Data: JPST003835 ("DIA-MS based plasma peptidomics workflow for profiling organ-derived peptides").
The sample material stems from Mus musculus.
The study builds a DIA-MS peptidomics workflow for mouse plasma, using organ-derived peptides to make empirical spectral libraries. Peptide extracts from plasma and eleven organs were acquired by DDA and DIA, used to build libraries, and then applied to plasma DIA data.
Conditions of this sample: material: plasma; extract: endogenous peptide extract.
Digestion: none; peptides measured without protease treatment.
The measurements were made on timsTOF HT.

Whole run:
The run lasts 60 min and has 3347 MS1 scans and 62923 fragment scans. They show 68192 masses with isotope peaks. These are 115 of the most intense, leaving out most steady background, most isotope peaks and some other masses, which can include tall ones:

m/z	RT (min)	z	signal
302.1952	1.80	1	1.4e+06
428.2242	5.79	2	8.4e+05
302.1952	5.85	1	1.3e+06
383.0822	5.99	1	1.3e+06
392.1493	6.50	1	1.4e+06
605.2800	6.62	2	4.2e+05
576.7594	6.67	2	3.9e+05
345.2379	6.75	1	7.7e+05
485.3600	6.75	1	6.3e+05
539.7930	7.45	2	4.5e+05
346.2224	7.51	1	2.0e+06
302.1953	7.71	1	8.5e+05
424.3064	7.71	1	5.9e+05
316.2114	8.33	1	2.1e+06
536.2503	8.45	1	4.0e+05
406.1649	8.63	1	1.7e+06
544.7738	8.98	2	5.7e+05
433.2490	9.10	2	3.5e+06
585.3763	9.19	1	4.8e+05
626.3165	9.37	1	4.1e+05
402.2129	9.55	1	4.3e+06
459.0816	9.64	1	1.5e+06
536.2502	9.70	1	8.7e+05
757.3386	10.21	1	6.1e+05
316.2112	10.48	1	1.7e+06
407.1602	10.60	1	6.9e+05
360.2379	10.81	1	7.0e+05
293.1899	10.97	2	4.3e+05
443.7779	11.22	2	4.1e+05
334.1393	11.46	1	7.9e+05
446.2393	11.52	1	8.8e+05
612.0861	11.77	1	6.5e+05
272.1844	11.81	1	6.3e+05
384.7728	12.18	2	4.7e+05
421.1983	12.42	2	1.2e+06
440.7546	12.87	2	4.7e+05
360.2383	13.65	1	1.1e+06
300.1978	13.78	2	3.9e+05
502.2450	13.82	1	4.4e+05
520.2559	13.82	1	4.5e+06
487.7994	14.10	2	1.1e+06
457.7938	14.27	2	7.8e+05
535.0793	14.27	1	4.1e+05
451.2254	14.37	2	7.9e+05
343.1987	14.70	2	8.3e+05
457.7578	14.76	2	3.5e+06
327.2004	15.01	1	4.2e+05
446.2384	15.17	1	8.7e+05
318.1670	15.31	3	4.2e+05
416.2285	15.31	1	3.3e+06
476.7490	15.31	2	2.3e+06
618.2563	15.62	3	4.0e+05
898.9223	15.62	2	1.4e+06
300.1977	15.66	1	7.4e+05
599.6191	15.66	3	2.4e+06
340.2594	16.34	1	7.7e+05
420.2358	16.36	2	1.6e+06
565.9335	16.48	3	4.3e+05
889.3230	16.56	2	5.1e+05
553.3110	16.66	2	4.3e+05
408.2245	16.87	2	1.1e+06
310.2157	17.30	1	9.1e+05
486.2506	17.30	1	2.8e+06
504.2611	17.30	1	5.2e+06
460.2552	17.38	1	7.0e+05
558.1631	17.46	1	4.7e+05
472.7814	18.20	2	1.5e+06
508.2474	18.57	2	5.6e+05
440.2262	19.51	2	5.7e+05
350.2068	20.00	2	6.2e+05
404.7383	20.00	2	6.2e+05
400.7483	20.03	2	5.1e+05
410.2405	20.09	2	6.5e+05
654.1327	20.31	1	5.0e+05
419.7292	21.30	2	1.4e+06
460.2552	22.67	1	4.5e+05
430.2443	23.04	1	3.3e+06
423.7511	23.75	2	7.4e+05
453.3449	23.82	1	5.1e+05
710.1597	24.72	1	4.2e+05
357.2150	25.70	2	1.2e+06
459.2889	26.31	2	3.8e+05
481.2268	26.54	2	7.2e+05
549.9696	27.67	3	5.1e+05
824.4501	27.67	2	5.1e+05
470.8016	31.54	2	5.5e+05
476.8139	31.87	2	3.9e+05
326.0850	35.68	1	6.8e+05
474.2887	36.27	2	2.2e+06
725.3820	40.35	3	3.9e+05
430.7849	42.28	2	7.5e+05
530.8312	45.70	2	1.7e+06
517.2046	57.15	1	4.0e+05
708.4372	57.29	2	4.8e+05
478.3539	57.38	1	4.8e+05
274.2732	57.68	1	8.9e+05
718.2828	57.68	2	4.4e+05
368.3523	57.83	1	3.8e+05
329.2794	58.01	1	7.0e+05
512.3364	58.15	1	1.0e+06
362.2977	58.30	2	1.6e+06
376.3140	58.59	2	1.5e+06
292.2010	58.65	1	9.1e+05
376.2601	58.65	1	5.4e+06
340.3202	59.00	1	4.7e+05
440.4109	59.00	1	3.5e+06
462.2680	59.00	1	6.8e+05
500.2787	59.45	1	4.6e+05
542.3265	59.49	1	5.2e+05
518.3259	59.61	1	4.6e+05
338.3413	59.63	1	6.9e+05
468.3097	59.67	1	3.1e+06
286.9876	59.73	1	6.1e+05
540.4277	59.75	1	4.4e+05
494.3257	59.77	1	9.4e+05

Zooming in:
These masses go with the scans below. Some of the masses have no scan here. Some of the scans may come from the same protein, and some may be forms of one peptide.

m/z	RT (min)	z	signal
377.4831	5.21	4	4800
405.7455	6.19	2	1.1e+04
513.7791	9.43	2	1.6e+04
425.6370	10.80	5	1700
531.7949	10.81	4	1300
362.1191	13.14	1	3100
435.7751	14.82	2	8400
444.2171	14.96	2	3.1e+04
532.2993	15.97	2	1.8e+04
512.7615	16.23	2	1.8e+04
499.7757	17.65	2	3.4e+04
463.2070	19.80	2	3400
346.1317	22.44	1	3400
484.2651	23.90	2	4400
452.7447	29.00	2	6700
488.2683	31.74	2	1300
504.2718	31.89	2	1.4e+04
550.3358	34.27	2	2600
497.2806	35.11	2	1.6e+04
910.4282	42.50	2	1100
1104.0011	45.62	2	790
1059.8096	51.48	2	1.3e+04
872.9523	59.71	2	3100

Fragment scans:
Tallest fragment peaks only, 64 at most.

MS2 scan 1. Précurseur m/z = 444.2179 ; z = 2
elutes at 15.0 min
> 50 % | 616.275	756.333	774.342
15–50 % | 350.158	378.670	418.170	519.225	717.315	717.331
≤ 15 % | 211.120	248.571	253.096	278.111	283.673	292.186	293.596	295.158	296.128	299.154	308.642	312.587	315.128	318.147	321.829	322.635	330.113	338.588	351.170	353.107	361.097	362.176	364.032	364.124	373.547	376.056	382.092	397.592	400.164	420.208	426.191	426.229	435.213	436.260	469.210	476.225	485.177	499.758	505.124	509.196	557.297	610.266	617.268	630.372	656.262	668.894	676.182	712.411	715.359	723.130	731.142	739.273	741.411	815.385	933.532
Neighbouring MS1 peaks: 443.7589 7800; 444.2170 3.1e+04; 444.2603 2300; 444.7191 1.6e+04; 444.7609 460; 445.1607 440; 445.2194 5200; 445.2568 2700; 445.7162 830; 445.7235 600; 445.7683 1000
Peptide matches:
1. IGTPTHDF - 99%
Explained peaks:
mz,ion
418.170,y3
519.225,y4
616.275,y5
308.642,y5^2
717.315,y6
774.342,y7
400.164,y3-H2O
350.158,y6-H2O^2
756.333,y7-H2O
378.670,y7-H2O^2
295.158,b6-H2O^2
435.213,prec-H2O^2
253.096,internal-HD

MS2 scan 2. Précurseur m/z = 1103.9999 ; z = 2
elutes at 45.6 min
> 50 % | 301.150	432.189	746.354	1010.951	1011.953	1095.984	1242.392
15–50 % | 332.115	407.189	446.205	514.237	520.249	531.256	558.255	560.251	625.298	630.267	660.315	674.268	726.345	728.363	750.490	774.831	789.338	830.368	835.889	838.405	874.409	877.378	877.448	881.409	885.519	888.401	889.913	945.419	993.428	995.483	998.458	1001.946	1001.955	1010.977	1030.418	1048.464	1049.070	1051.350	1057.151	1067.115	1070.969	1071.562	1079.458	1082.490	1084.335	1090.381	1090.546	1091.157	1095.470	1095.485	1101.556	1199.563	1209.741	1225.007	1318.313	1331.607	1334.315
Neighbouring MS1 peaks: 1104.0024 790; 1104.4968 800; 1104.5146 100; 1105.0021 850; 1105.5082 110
Peptide matches:
1. AFDKYTWSSLMMSQVMNPA - 99%
Explained peaks:
mz,ion
301.150,y3
432.189,y4
531.256,y5
746.354,y7
877.378,y8
625.298,b5
726.345,b6
1199.563,b10
888.401,b15^2
1010.951,b17^2
514.237,y5-NH3
830.368,b14-NH3^2
945.419,b16-NH3^2
1001.946,b17-H2O^2
1095.485,prec-NH3^2
407.189,internal-DKY
446.205,internal-MSQV
1095.984,prec-NH3^2 iso1

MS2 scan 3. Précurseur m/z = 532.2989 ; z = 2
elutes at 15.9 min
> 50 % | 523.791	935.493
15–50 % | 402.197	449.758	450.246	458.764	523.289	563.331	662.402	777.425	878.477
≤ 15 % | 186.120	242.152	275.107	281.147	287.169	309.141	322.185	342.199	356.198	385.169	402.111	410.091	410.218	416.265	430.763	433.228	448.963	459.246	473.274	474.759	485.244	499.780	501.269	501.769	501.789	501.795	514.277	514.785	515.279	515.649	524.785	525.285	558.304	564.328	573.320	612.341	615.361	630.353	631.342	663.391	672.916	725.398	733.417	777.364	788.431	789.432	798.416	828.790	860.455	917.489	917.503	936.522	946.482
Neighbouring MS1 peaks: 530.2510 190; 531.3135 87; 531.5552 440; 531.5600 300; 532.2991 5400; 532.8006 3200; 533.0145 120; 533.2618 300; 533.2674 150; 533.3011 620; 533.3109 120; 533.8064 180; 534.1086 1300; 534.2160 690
Peptide matches: unidentified

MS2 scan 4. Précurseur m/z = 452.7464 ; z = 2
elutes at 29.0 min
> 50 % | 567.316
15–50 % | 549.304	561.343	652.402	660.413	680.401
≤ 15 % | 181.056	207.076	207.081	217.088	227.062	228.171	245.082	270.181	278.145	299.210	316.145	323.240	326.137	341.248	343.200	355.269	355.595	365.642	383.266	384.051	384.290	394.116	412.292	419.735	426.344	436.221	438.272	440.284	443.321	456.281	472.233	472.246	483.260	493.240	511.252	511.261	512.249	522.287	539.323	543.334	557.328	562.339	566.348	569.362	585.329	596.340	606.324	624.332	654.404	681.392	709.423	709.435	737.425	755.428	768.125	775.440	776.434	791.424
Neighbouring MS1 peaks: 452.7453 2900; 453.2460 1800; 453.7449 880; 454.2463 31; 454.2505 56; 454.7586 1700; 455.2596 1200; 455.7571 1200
Peptide matches:
1. EDVKLLGM - 99%
Explained peaks:
mz,ion
207.081,y2
561.343,y5
660.413,y6
775.440,y7
472.246,b4
585.329,b5
755.428,b7
326.137,b3-H2O
567.316,b5-H2O
680.401,b6-H2O
681.392,b6-NH3
737.425,b7-H2O
557.328,a5
228.171,internal-VK
343.200,internal-DVK
355.269,internal-KLL
412.292,internal-KLLG
456.281,internal-DVKL

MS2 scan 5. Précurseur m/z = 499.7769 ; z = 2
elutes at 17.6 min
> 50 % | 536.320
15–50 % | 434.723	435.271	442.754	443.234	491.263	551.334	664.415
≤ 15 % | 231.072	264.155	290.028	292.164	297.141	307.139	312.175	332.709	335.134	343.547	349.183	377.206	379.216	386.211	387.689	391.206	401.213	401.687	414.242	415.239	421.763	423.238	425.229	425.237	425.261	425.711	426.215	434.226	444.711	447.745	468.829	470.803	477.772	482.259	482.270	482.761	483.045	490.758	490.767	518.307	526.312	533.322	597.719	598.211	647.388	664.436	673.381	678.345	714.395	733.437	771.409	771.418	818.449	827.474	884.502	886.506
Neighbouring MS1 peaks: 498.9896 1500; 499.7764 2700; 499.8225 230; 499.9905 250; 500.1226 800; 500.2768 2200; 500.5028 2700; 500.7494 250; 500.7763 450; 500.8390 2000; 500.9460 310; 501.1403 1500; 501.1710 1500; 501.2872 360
Peptide matches:
1. NGYKTFRL - 99%
Explained peaks:
mz,ion
435.271,y3
536.320,y4
664.415,y5
332.709,y5^2
827.474,y6
414.242,y6^2
884.502,y7
442.754,y7^2
335.134,b3
434.226,b7^2
518.307,y4-H2O
647.388,y5-NH3
425.229,b7-H2O^2
425.711,b7-NH3^2
307.139,a3
490.767,prec-H2O^2
491.263,prec-NH3^2
292.164,internal-YK
533.322,internal-KTFR

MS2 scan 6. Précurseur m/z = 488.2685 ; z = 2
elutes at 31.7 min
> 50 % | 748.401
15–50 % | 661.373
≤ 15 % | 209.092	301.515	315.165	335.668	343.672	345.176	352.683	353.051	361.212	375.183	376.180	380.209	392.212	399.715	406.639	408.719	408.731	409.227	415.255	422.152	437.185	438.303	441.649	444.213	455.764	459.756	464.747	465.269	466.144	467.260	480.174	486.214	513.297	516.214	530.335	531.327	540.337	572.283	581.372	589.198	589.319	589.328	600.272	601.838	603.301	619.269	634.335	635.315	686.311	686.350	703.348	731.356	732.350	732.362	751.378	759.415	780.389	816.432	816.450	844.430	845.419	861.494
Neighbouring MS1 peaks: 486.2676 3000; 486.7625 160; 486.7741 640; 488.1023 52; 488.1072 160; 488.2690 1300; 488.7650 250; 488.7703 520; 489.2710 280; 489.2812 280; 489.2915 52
Peptide matches:
1. GGISMRELI - 98%
Explained peaks:
mz,ion
530.335,y4
661.373,y5
748.401,y6
861.494,y7
459.756,y8^2
315.165,b4
731.356,b7
844.430,b8
513.297,y4-NH3
375.183,internal-SMR

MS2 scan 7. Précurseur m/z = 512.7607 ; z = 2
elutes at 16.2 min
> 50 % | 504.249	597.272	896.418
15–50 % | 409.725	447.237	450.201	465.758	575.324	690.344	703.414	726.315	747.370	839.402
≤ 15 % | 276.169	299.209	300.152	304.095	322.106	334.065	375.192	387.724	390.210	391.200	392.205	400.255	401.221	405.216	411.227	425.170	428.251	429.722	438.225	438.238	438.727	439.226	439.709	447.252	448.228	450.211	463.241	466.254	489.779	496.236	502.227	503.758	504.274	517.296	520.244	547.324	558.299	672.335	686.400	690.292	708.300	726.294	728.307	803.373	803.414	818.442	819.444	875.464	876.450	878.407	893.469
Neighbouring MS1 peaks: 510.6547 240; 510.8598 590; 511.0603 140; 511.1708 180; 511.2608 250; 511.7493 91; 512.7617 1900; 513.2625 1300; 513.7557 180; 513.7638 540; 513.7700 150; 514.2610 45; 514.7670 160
Peptide matches:
1. KGLEFKDGM - 99%
Explained peaks:
mz,ion
322.106,y3
450.201,y4
597.272,y5
726.315,y6
839.402,y7
896.418,y8
299.209,b3
428.251,b4
575.324,b5
703.414,b6
818.442,b7
409.725,b7^2
875.464,b8
438.238,b8^2
304.095,y3-H2O
708.300,y6-H2O
878.407,y8-H2O
439.709,y8-H2O^2
411.227,b4-NH3
558.299,b5-NH3
429.722,b8-NH3^2
400.255,a4
547.324,a5
503.758,prec-H2O^2
504.249,prec-NH3^2
276.169,internal-FK
391.200,internal-FKD
405.216,internal-EFK
520.244,internal-EFKD

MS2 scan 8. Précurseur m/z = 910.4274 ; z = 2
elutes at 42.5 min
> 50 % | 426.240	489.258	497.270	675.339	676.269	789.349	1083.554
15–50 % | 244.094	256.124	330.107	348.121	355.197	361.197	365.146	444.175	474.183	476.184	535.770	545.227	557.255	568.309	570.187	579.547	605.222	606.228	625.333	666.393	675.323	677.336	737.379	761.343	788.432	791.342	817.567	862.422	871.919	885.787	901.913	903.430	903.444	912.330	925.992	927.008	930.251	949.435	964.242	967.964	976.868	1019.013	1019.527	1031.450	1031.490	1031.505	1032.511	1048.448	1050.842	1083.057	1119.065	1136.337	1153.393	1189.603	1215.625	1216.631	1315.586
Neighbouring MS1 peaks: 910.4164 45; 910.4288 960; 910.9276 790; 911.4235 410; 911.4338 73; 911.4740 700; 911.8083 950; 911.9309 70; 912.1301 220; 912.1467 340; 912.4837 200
Peptide matches:
1. MTDQEAIQDLWQWR - 99%
Explained peaks:
mz,ion
361.197,y2
489.258,y3
675.339,y4
788.432,y5
903.444,y6
1031.505,y7
1215.625,y9
348.121,b3
476.184,b4
605.222,b5
676.269,b6
789.349,b7
330.107,b3-H2O
901.913,prec-NH3^2
444.175,internal-DQEA
474.183,internal-TDQE

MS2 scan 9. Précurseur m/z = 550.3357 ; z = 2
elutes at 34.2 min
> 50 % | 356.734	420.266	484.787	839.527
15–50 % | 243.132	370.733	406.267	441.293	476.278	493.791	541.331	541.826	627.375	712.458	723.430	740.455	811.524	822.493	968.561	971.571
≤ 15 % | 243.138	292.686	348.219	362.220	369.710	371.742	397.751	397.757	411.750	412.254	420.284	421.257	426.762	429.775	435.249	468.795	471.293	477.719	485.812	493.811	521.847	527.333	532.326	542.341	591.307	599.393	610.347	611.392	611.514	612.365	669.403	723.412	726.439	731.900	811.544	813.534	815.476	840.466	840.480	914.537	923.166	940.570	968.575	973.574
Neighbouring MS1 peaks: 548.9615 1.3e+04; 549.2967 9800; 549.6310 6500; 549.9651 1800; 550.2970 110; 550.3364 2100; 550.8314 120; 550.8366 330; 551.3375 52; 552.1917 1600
Peptide matches:
1. KGVRWLVEL - 99%
Explained peaks:
mz,ion
815.476,y6
914.537,y7
971.571,y8
441.293,b4
627.375,b5
740.455,b6
370.733,b6^2
839.527,b7
420.266,b7^2
968.561,b8
484.787,b8^2
243.132,y2-H2O
610.347,b5-NH3
723.430,b6-NH3
362.220,b6-NH3^2
822.493,b7-NH3
411.750,b7-NH3^2
476.278,b8-NH3^2
712.458,a6
811.524,a7
940.570,a8
541.331,prec-H2O^2
541.826,prec-NH3^2

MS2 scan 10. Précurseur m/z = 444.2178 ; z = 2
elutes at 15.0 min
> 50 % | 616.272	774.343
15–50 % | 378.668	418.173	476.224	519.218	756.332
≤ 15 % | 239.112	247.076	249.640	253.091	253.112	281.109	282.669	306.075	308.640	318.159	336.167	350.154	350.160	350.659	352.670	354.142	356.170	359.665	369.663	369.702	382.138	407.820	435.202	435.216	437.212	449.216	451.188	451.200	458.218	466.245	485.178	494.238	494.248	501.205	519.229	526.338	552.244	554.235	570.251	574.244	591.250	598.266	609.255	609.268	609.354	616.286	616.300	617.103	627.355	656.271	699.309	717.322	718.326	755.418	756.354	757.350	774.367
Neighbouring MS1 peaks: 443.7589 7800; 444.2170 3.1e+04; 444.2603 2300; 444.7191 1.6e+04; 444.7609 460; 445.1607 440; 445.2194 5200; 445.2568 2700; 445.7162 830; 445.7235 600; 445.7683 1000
The same precursor as scan 1 and at about the same time. The peaks in common include that scan's y3, y4, y5, y5^2, y6 and y7.
Peptide matches:
1. IGTPTHDF - 99%
Explained peaks:
mz,ion
281.109,y2
418.173,y3
519.218,y4
616.272,y5
308.640,y5^2
717.322,y6
774.343,y7
501.205,y4-H2O
598.266,y5-H2O
699.309,y6-H2O
350.160,y6-H2O^2
756.332,y7-H2O
378.668,y7-H2O^2
352.670,b7-H2O^2
435.216,prec-H2O^2
239.112,internal-TH
253.091,internal-HD
336.167,internal-PTH
354.142,internal-THD
437.212,internal-TPTH

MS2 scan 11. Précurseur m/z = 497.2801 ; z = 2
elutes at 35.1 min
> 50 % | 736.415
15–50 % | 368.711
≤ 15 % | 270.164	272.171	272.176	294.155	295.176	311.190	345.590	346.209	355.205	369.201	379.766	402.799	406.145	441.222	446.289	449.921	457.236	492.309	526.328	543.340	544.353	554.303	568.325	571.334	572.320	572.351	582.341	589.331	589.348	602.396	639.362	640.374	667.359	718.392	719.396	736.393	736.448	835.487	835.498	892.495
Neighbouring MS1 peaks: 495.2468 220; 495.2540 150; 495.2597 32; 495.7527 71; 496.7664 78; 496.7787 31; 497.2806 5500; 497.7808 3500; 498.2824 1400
Peptide matches:
1. TGVPGRFLF - 99%
Explained peaks:
mz,ion
582.341,y4
639.362,y5
736.415,y6
368.711,y6^2
835.487,y7
892.495,y8
568.325,b6
719.396,y6-NH3
571.334,internal-PGRFL

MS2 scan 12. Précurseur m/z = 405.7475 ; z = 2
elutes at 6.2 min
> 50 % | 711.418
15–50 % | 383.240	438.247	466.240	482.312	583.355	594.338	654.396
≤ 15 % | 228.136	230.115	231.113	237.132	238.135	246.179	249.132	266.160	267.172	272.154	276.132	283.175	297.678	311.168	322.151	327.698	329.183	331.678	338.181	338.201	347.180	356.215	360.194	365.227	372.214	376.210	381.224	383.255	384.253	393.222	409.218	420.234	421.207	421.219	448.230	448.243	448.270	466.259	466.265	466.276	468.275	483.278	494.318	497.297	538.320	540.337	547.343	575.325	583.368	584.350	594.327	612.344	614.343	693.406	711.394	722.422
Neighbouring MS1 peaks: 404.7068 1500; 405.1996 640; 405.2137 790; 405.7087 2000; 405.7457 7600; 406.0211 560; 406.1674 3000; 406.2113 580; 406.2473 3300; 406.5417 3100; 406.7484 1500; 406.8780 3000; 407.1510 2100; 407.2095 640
Peptide matches:
1. VGATVHKV - 99%
Explained peaks:
mz,ion
246.179,y2
383.240,y3
482.312,y4
583.355,y5
654.396,y6
327.698,y6^2
711.418,y7
356.215,y7^2
228.136,b3
329.183,b4
693.406,b7
283.175,y5-H2O^2
311.168,b4-H2O
338.201,b7-H2O^2
230.115,internal-GAT
266.160,internal-HK
338.181,internal-TVH
409.218,internal-ATVH
466.276,internal-TVHK

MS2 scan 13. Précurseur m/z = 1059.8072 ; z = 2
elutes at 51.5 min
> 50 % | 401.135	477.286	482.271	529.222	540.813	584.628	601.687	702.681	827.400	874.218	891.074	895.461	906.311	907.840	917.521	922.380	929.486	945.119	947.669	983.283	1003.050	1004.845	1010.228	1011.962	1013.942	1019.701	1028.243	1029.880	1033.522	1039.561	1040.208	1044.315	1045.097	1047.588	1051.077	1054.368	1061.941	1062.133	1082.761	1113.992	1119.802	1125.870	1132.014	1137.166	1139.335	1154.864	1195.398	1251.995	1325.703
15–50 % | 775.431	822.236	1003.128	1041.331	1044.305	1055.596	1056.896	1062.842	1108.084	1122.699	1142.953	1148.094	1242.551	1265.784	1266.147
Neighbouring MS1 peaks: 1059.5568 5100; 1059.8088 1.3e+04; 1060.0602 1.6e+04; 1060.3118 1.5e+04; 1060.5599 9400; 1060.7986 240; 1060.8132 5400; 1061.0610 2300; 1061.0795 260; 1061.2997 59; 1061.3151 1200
Peptide matches: none found

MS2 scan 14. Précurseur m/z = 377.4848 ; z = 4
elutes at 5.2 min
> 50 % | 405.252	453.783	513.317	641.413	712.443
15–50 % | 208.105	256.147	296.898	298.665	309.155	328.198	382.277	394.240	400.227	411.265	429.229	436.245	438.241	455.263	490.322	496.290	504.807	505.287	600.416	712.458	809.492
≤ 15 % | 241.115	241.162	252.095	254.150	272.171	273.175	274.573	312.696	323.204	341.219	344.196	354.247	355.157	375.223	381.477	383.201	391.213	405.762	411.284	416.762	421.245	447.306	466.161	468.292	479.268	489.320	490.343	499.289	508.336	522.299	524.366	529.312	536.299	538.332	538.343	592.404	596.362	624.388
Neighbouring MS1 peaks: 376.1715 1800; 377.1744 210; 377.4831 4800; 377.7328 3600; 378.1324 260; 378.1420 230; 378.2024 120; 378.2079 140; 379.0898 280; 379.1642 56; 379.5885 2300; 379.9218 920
Peptide matches:
1. KESKKPPAKLQPR - 99%
Explained peaks:
mz,ion
272.171,y2
400.227,y3
513.317,y4
641.413,y5
712.443,y6
809.492,y7
405.252,y7^2
453.783,y8^2
383.201,y3-NH3
496.290,y4-NH3
624.388,y5-NH3
312.696,y5-NH3^2
241.115,b2-NH3
455.263,b4-H2O
354.247,internal-KKP
538.332,internal-PAKLQ

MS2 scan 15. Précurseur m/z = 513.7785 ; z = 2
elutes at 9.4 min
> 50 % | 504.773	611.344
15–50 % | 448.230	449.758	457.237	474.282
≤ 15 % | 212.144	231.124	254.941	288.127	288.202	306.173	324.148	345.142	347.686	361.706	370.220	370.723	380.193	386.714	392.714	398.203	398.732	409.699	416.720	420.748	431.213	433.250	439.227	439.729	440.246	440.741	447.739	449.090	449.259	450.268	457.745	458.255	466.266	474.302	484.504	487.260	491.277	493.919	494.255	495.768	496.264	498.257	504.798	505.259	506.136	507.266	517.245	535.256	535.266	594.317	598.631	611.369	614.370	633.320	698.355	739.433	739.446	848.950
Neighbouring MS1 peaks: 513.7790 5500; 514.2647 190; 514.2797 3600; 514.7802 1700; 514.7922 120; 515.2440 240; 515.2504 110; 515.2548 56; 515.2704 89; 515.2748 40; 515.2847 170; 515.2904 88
Peptide matches:
1. EGTKHWRL - 99%
Explained peaks:
mz,ion
288.202,y2
474.282,y3
611.344,y4
306.173,y4^2
739.433,y5
370.220,y5^2
420.748,y6^2
449.259,y7^2
448.230,b7^2
594.317,y4-NH3
361.706,y5-NH3^2
440.246,y7-H2O^2
440.741,y7-NH3^2
398.203,b4-H2O
535.266,b5-H2O
439.227,b7-H2O^2
504.773,prec-H2O^2
505.259,prec-NH3^2
324.148,internal-HW

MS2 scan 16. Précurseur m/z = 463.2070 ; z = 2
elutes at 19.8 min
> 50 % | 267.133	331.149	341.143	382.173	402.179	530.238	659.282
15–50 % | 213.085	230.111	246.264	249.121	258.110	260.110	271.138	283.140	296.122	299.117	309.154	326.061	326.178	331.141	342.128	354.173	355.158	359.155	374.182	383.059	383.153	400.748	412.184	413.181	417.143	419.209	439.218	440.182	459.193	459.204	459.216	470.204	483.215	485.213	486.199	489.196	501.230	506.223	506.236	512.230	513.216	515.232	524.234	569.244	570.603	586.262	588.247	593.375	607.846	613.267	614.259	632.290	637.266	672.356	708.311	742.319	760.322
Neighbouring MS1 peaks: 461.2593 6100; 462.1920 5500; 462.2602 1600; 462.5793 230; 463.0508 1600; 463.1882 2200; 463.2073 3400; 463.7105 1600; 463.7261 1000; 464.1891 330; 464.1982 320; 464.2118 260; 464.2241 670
Peptide matches:
1. AGAAMQETF - 99%
Explained peaks:
mz,ion
267.133,y2
524.234,y4
271.138,b4
402.179,b5
530.238,b6
659.282,b7
760.322,b8
249.121,y2-H2O
506.223,y4-H2O
637.266,y5-H2O
512.230,b6-H2O
513.216,b6-NH3
742.319,b8-H2O
374.182,a5
331.141,internal-AMQ
341.143,internal-QET-H2O
359.155,internal-QET

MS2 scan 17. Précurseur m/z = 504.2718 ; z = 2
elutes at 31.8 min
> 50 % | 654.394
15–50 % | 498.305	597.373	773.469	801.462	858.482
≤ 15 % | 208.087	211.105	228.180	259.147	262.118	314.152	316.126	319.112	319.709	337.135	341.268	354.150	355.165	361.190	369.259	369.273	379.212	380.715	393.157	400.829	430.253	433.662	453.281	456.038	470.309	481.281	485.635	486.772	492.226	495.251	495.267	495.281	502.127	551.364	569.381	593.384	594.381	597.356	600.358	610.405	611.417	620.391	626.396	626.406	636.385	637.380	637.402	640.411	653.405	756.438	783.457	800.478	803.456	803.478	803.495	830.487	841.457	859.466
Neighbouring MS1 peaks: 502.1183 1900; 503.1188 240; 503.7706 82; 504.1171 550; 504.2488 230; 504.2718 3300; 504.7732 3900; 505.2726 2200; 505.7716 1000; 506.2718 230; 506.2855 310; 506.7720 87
Peptide matches:
1. RVLEVGFGM - 99%
Explained peaks:
mz,ion
354.150,y3
369.259,b3
498.305,b4
597.373,b5
654.394,b6
801.462,b7
858.482,b8
393.157,y4-H2O
481.281,b4-NH3
636.385,b6-H2O
783.457,b7-H2O
841.457,b8-NH3
228.180,a2
341.268,a3
470.309,a4
569.381,a5
626.396,a6
773.469,a7
830.487,a8
495.267,prec-H2O^2
262.118,internal-GFG
361.190,internal-VGFG

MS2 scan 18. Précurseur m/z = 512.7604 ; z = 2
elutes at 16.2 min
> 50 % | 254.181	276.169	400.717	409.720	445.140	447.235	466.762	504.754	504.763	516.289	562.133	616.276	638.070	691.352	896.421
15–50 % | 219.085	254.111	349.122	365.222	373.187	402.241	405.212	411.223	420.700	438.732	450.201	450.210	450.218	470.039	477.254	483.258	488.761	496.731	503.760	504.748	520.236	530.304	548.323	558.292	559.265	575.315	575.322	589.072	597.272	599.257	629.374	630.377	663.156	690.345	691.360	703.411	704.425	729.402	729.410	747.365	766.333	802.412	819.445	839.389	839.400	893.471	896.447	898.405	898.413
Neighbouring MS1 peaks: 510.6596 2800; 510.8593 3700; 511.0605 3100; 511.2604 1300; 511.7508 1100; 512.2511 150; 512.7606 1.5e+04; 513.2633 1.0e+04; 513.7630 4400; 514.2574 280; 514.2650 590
Same precursor as scan 7 and at about the same time. The peaks in common include that scan's b5, b6, b7^2, y4, y5, y7 and y8.
Peptide matches:
1. KGLEFKDGM - 99%
Explained peaks:
mz,ion
450.201,y4
597.272,y5
839.400,y7
896.421,y8
575.315,b5
703.411,b6
409.720,b7^2
411.223,b4-NH3
558.292,b5-NH3
400.717,b7-H2O^2
503.760,prec-H2O^2

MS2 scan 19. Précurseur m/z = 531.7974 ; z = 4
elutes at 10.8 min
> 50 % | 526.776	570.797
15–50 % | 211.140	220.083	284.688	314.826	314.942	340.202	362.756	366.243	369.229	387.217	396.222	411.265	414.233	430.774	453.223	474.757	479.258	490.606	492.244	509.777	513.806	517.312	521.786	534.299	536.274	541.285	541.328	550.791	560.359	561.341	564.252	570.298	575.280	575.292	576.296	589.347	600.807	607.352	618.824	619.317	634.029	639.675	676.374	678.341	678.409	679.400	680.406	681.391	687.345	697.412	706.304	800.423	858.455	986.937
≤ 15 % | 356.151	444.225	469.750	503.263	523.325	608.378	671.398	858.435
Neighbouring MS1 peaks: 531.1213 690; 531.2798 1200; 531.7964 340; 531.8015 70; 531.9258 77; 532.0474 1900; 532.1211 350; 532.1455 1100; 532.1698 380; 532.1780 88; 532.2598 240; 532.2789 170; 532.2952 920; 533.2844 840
Peptide matches:
1. PLAKDLLHPSPEEEKRKH - 99%
Explained peaks:
mz,ion
284.688,y4^2
697.412,y5
526.776,y8^2
570.298,y9^2
618.824,y10^2
687.345,y11^2
800.423,y13^2
479.258,y16^4
676.374,y17^3
211.140,b2
679.400,y5-H2O
340.202,y5-H2O^2
678.341,y11-H2O^2
570.797,y9^2 iso1

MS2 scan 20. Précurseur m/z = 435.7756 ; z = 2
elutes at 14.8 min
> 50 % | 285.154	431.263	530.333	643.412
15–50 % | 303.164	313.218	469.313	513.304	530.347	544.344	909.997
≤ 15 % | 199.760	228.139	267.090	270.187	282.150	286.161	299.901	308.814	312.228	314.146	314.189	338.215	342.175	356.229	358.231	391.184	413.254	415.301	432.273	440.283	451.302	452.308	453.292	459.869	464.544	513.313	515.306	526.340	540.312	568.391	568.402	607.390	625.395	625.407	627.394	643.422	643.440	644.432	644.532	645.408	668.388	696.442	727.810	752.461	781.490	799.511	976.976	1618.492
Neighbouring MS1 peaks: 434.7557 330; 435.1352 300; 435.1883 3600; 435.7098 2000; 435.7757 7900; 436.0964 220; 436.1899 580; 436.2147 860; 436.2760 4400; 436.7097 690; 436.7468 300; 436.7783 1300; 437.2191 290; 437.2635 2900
Peptide matches:
1. AGVLVKQGV - 99%
Explained peaks:
mz,ion
303.164,y3
431.263,y4
530.333,y5
643.412,y6
799.511,y8
440.283,b5
568.391,b6
696.442,b7
285.154,y3-H2O
413.254,y4-H2O
513.304,y5-NH3
312.228,internal-VLV
356.229,internal-VKQ
469.313,internal-LVKQ

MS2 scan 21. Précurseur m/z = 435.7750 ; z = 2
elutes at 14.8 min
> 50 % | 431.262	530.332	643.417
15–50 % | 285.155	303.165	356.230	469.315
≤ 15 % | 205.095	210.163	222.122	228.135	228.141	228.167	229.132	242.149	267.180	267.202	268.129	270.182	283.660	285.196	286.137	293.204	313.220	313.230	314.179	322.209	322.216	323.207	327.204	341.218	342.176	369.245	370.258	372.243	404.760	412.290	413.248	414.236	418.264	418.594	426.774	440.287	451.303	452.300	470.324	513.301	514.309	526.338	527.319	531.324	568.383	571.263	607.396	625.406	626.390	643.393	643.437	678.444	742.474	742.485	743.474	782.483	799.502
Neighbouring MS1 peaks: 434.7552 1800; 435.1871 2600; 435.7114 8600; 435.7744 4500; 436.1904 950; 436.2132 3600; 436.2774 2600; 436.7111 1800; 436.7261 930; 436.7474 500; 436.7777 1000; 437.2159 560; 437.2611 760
Same precursor as scan 20 and at about the same time. The peaks in common include scan 20's b5, b6, y3, y4, y5, y6 and y8.
Peptide matches:
1. AGVLVKQGV - 99%
Explained peaks:
mz,ion
303.165,y3
431.262,y4
530.332,y5
643.417,y6
322.209,y6^2
742.485,y7
799.502,y8
228.135,b3
341.218,b4
440.287,b5
568.383,b6
285.155,y3-H2O
286.137,y3-NH3
413.248,y4-H2O
414.236,y4-NH3
513.301,y5-NH3
626.390,y6-NH3
782.483,y8-NH3
323.207,b4-H2O
412.290,a5
426.774,prec-H2O^2
270.182,internal-GVL
356.230,internal-VKQ
469.315,internal-LVKQ

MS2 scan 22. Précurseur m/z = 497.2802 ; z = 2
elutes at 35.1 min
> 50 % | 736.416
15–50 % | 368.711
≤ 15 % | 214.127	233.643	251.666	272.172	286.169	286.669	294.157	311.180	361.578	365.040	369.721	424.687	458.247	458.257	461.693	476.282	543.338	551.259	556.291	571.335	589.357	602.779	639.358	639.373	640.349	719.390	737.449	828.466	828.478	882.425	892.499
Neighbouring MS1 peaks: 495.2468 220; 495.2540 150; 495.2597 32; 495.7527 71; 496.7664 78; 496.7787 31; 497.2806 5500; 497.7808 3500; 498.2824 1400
The same precursor as scan 11 and at about the same time. The peaks in common include scan 11's y5, y6, y6^2 and y8.
Peptide matches:
1. TGVPGRFLF - 99%
Explained peaks:
mz,ion
639.358,y5
736.416,y6
368.711,y6^2
892.499,y8
828.478,b8
719.390,y6-NH3
571.335,internal-PGRFL

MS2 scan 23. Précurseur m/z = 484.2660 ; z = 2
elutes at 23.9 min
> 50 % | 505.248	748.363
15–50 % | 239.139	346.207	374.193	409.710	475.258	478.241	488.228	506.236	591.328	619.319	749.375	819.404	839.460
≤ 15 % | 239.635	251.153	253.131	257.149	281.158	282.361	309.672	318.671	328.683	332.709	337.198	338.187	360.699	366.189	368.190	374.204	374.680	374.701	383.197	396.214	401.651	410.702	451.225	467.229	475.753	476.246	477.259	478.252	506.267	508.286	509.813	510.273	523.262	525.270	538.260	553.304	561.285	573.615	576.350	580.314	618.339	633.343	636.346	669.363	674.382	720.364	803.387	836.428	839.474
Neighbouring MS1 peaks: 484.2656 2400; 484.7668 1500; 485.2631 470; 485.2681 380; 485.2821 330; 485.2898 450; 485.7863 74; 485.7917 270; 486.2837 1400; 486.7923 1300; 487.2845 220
Peptide matches:
1. QGLSHLEAL - 99%
Explained peaks:
mz,ion
669.363,y6
839.460,y8
523.262,b5
636.346,b6
383.197,b7^2
836.428,b8
281.158,b3-H2O
368.190,b4-H2O
505.248,b5-H2O
506.236,b5-NH3
253.131,b5-H2O^2
618.339,b6-H2O
619.319,b6-NH3
309.672,b6-H2O^2
748.363,b7-NH3
374.193,b7-H2O^2
374.680,b7-NH3^2
819.404,b8-NH3
409.710,b8-H2O^2
475.258,prec-H2O^2
475.753,prec-NH3^2

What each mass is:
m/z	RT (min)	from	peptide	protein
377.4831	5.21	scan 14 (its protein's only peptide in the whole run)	KESKKPPAKLQPR	Ghrl (rests on one peptide)
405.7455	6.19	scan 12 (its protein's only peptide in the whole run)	VGATVHKV	Fech (rests on one peptide)
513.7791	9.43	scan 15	EGTKHWRL	Riox2
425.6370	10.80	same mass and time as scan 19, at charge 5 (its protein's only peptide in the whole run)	PLAKDLLHPSPEEEKRKH	Rps27 (rests on one peptide)
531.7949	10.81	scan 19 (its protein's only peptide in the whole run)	PLAKDLLHPSPEEEKRKH	Rps27 (rests on one peptide)
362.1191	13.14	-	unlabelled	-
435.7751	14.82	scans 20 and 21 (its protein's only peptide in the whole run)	AGVLVKQGV	Acss3 (rests on one peptide)
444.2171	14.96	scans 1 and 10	IGTPTHDF	Riox2
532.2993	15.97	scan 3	unlabelled	-
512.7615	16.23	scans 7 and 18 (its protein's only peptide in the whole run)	KGLEFKDGM	Slc1a2 (rests on one peptide)
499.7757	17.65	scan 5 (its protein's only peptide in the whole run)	NGYKTFRL	Atoh8 (rests on one peptide)
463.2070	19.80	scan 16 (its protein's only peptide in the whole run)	AGAAMQETF	Habp4 (rests on one peptide)
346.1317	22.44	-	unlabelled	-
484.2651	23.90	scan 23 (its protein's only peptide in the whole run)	QGLSHLEAL	Fam114a2 (or a close relative) (rests on one peptide)
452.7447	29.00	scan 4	EDVKLLGM	Npm1
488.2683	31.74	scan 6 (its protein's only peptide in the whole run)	GGISMRELI	Eif4g3 (rests on one peptide)
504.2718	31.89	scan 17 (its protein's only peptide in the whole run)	RVLEVGFGM	Gamt (rests on one peptide)
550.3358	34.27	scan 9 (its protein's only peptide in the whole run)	KGVRWLVEL	Tbk1 (rests on one peptide)
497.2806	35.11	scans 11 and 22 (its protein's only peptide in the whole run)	TGVPGRFLF	C8g (rests on one peptide)
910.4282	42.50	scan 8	MTDQEAIQDLWQWR	Npm1
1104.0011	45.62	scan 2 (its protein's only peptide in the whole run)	AFDKYTWSSLMMSQVMNPA	Serpina6 (rests on one peptide)
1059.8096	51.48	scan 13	unlabelled	-
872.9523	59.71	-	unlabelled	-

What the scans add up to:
- Scans 1, 10 and 15: 2 peptides of Ribosomal oxygenase 2 (Riox2, Q8CD15). These scans cover residues 191-198 and 217-224 of its 465 residues.
- Scans 4 and 8: 2 peptides of Nucleophosmin (Npm1, Q61937). These scans cover residues 131-138 and 276-289 of its 292 residues.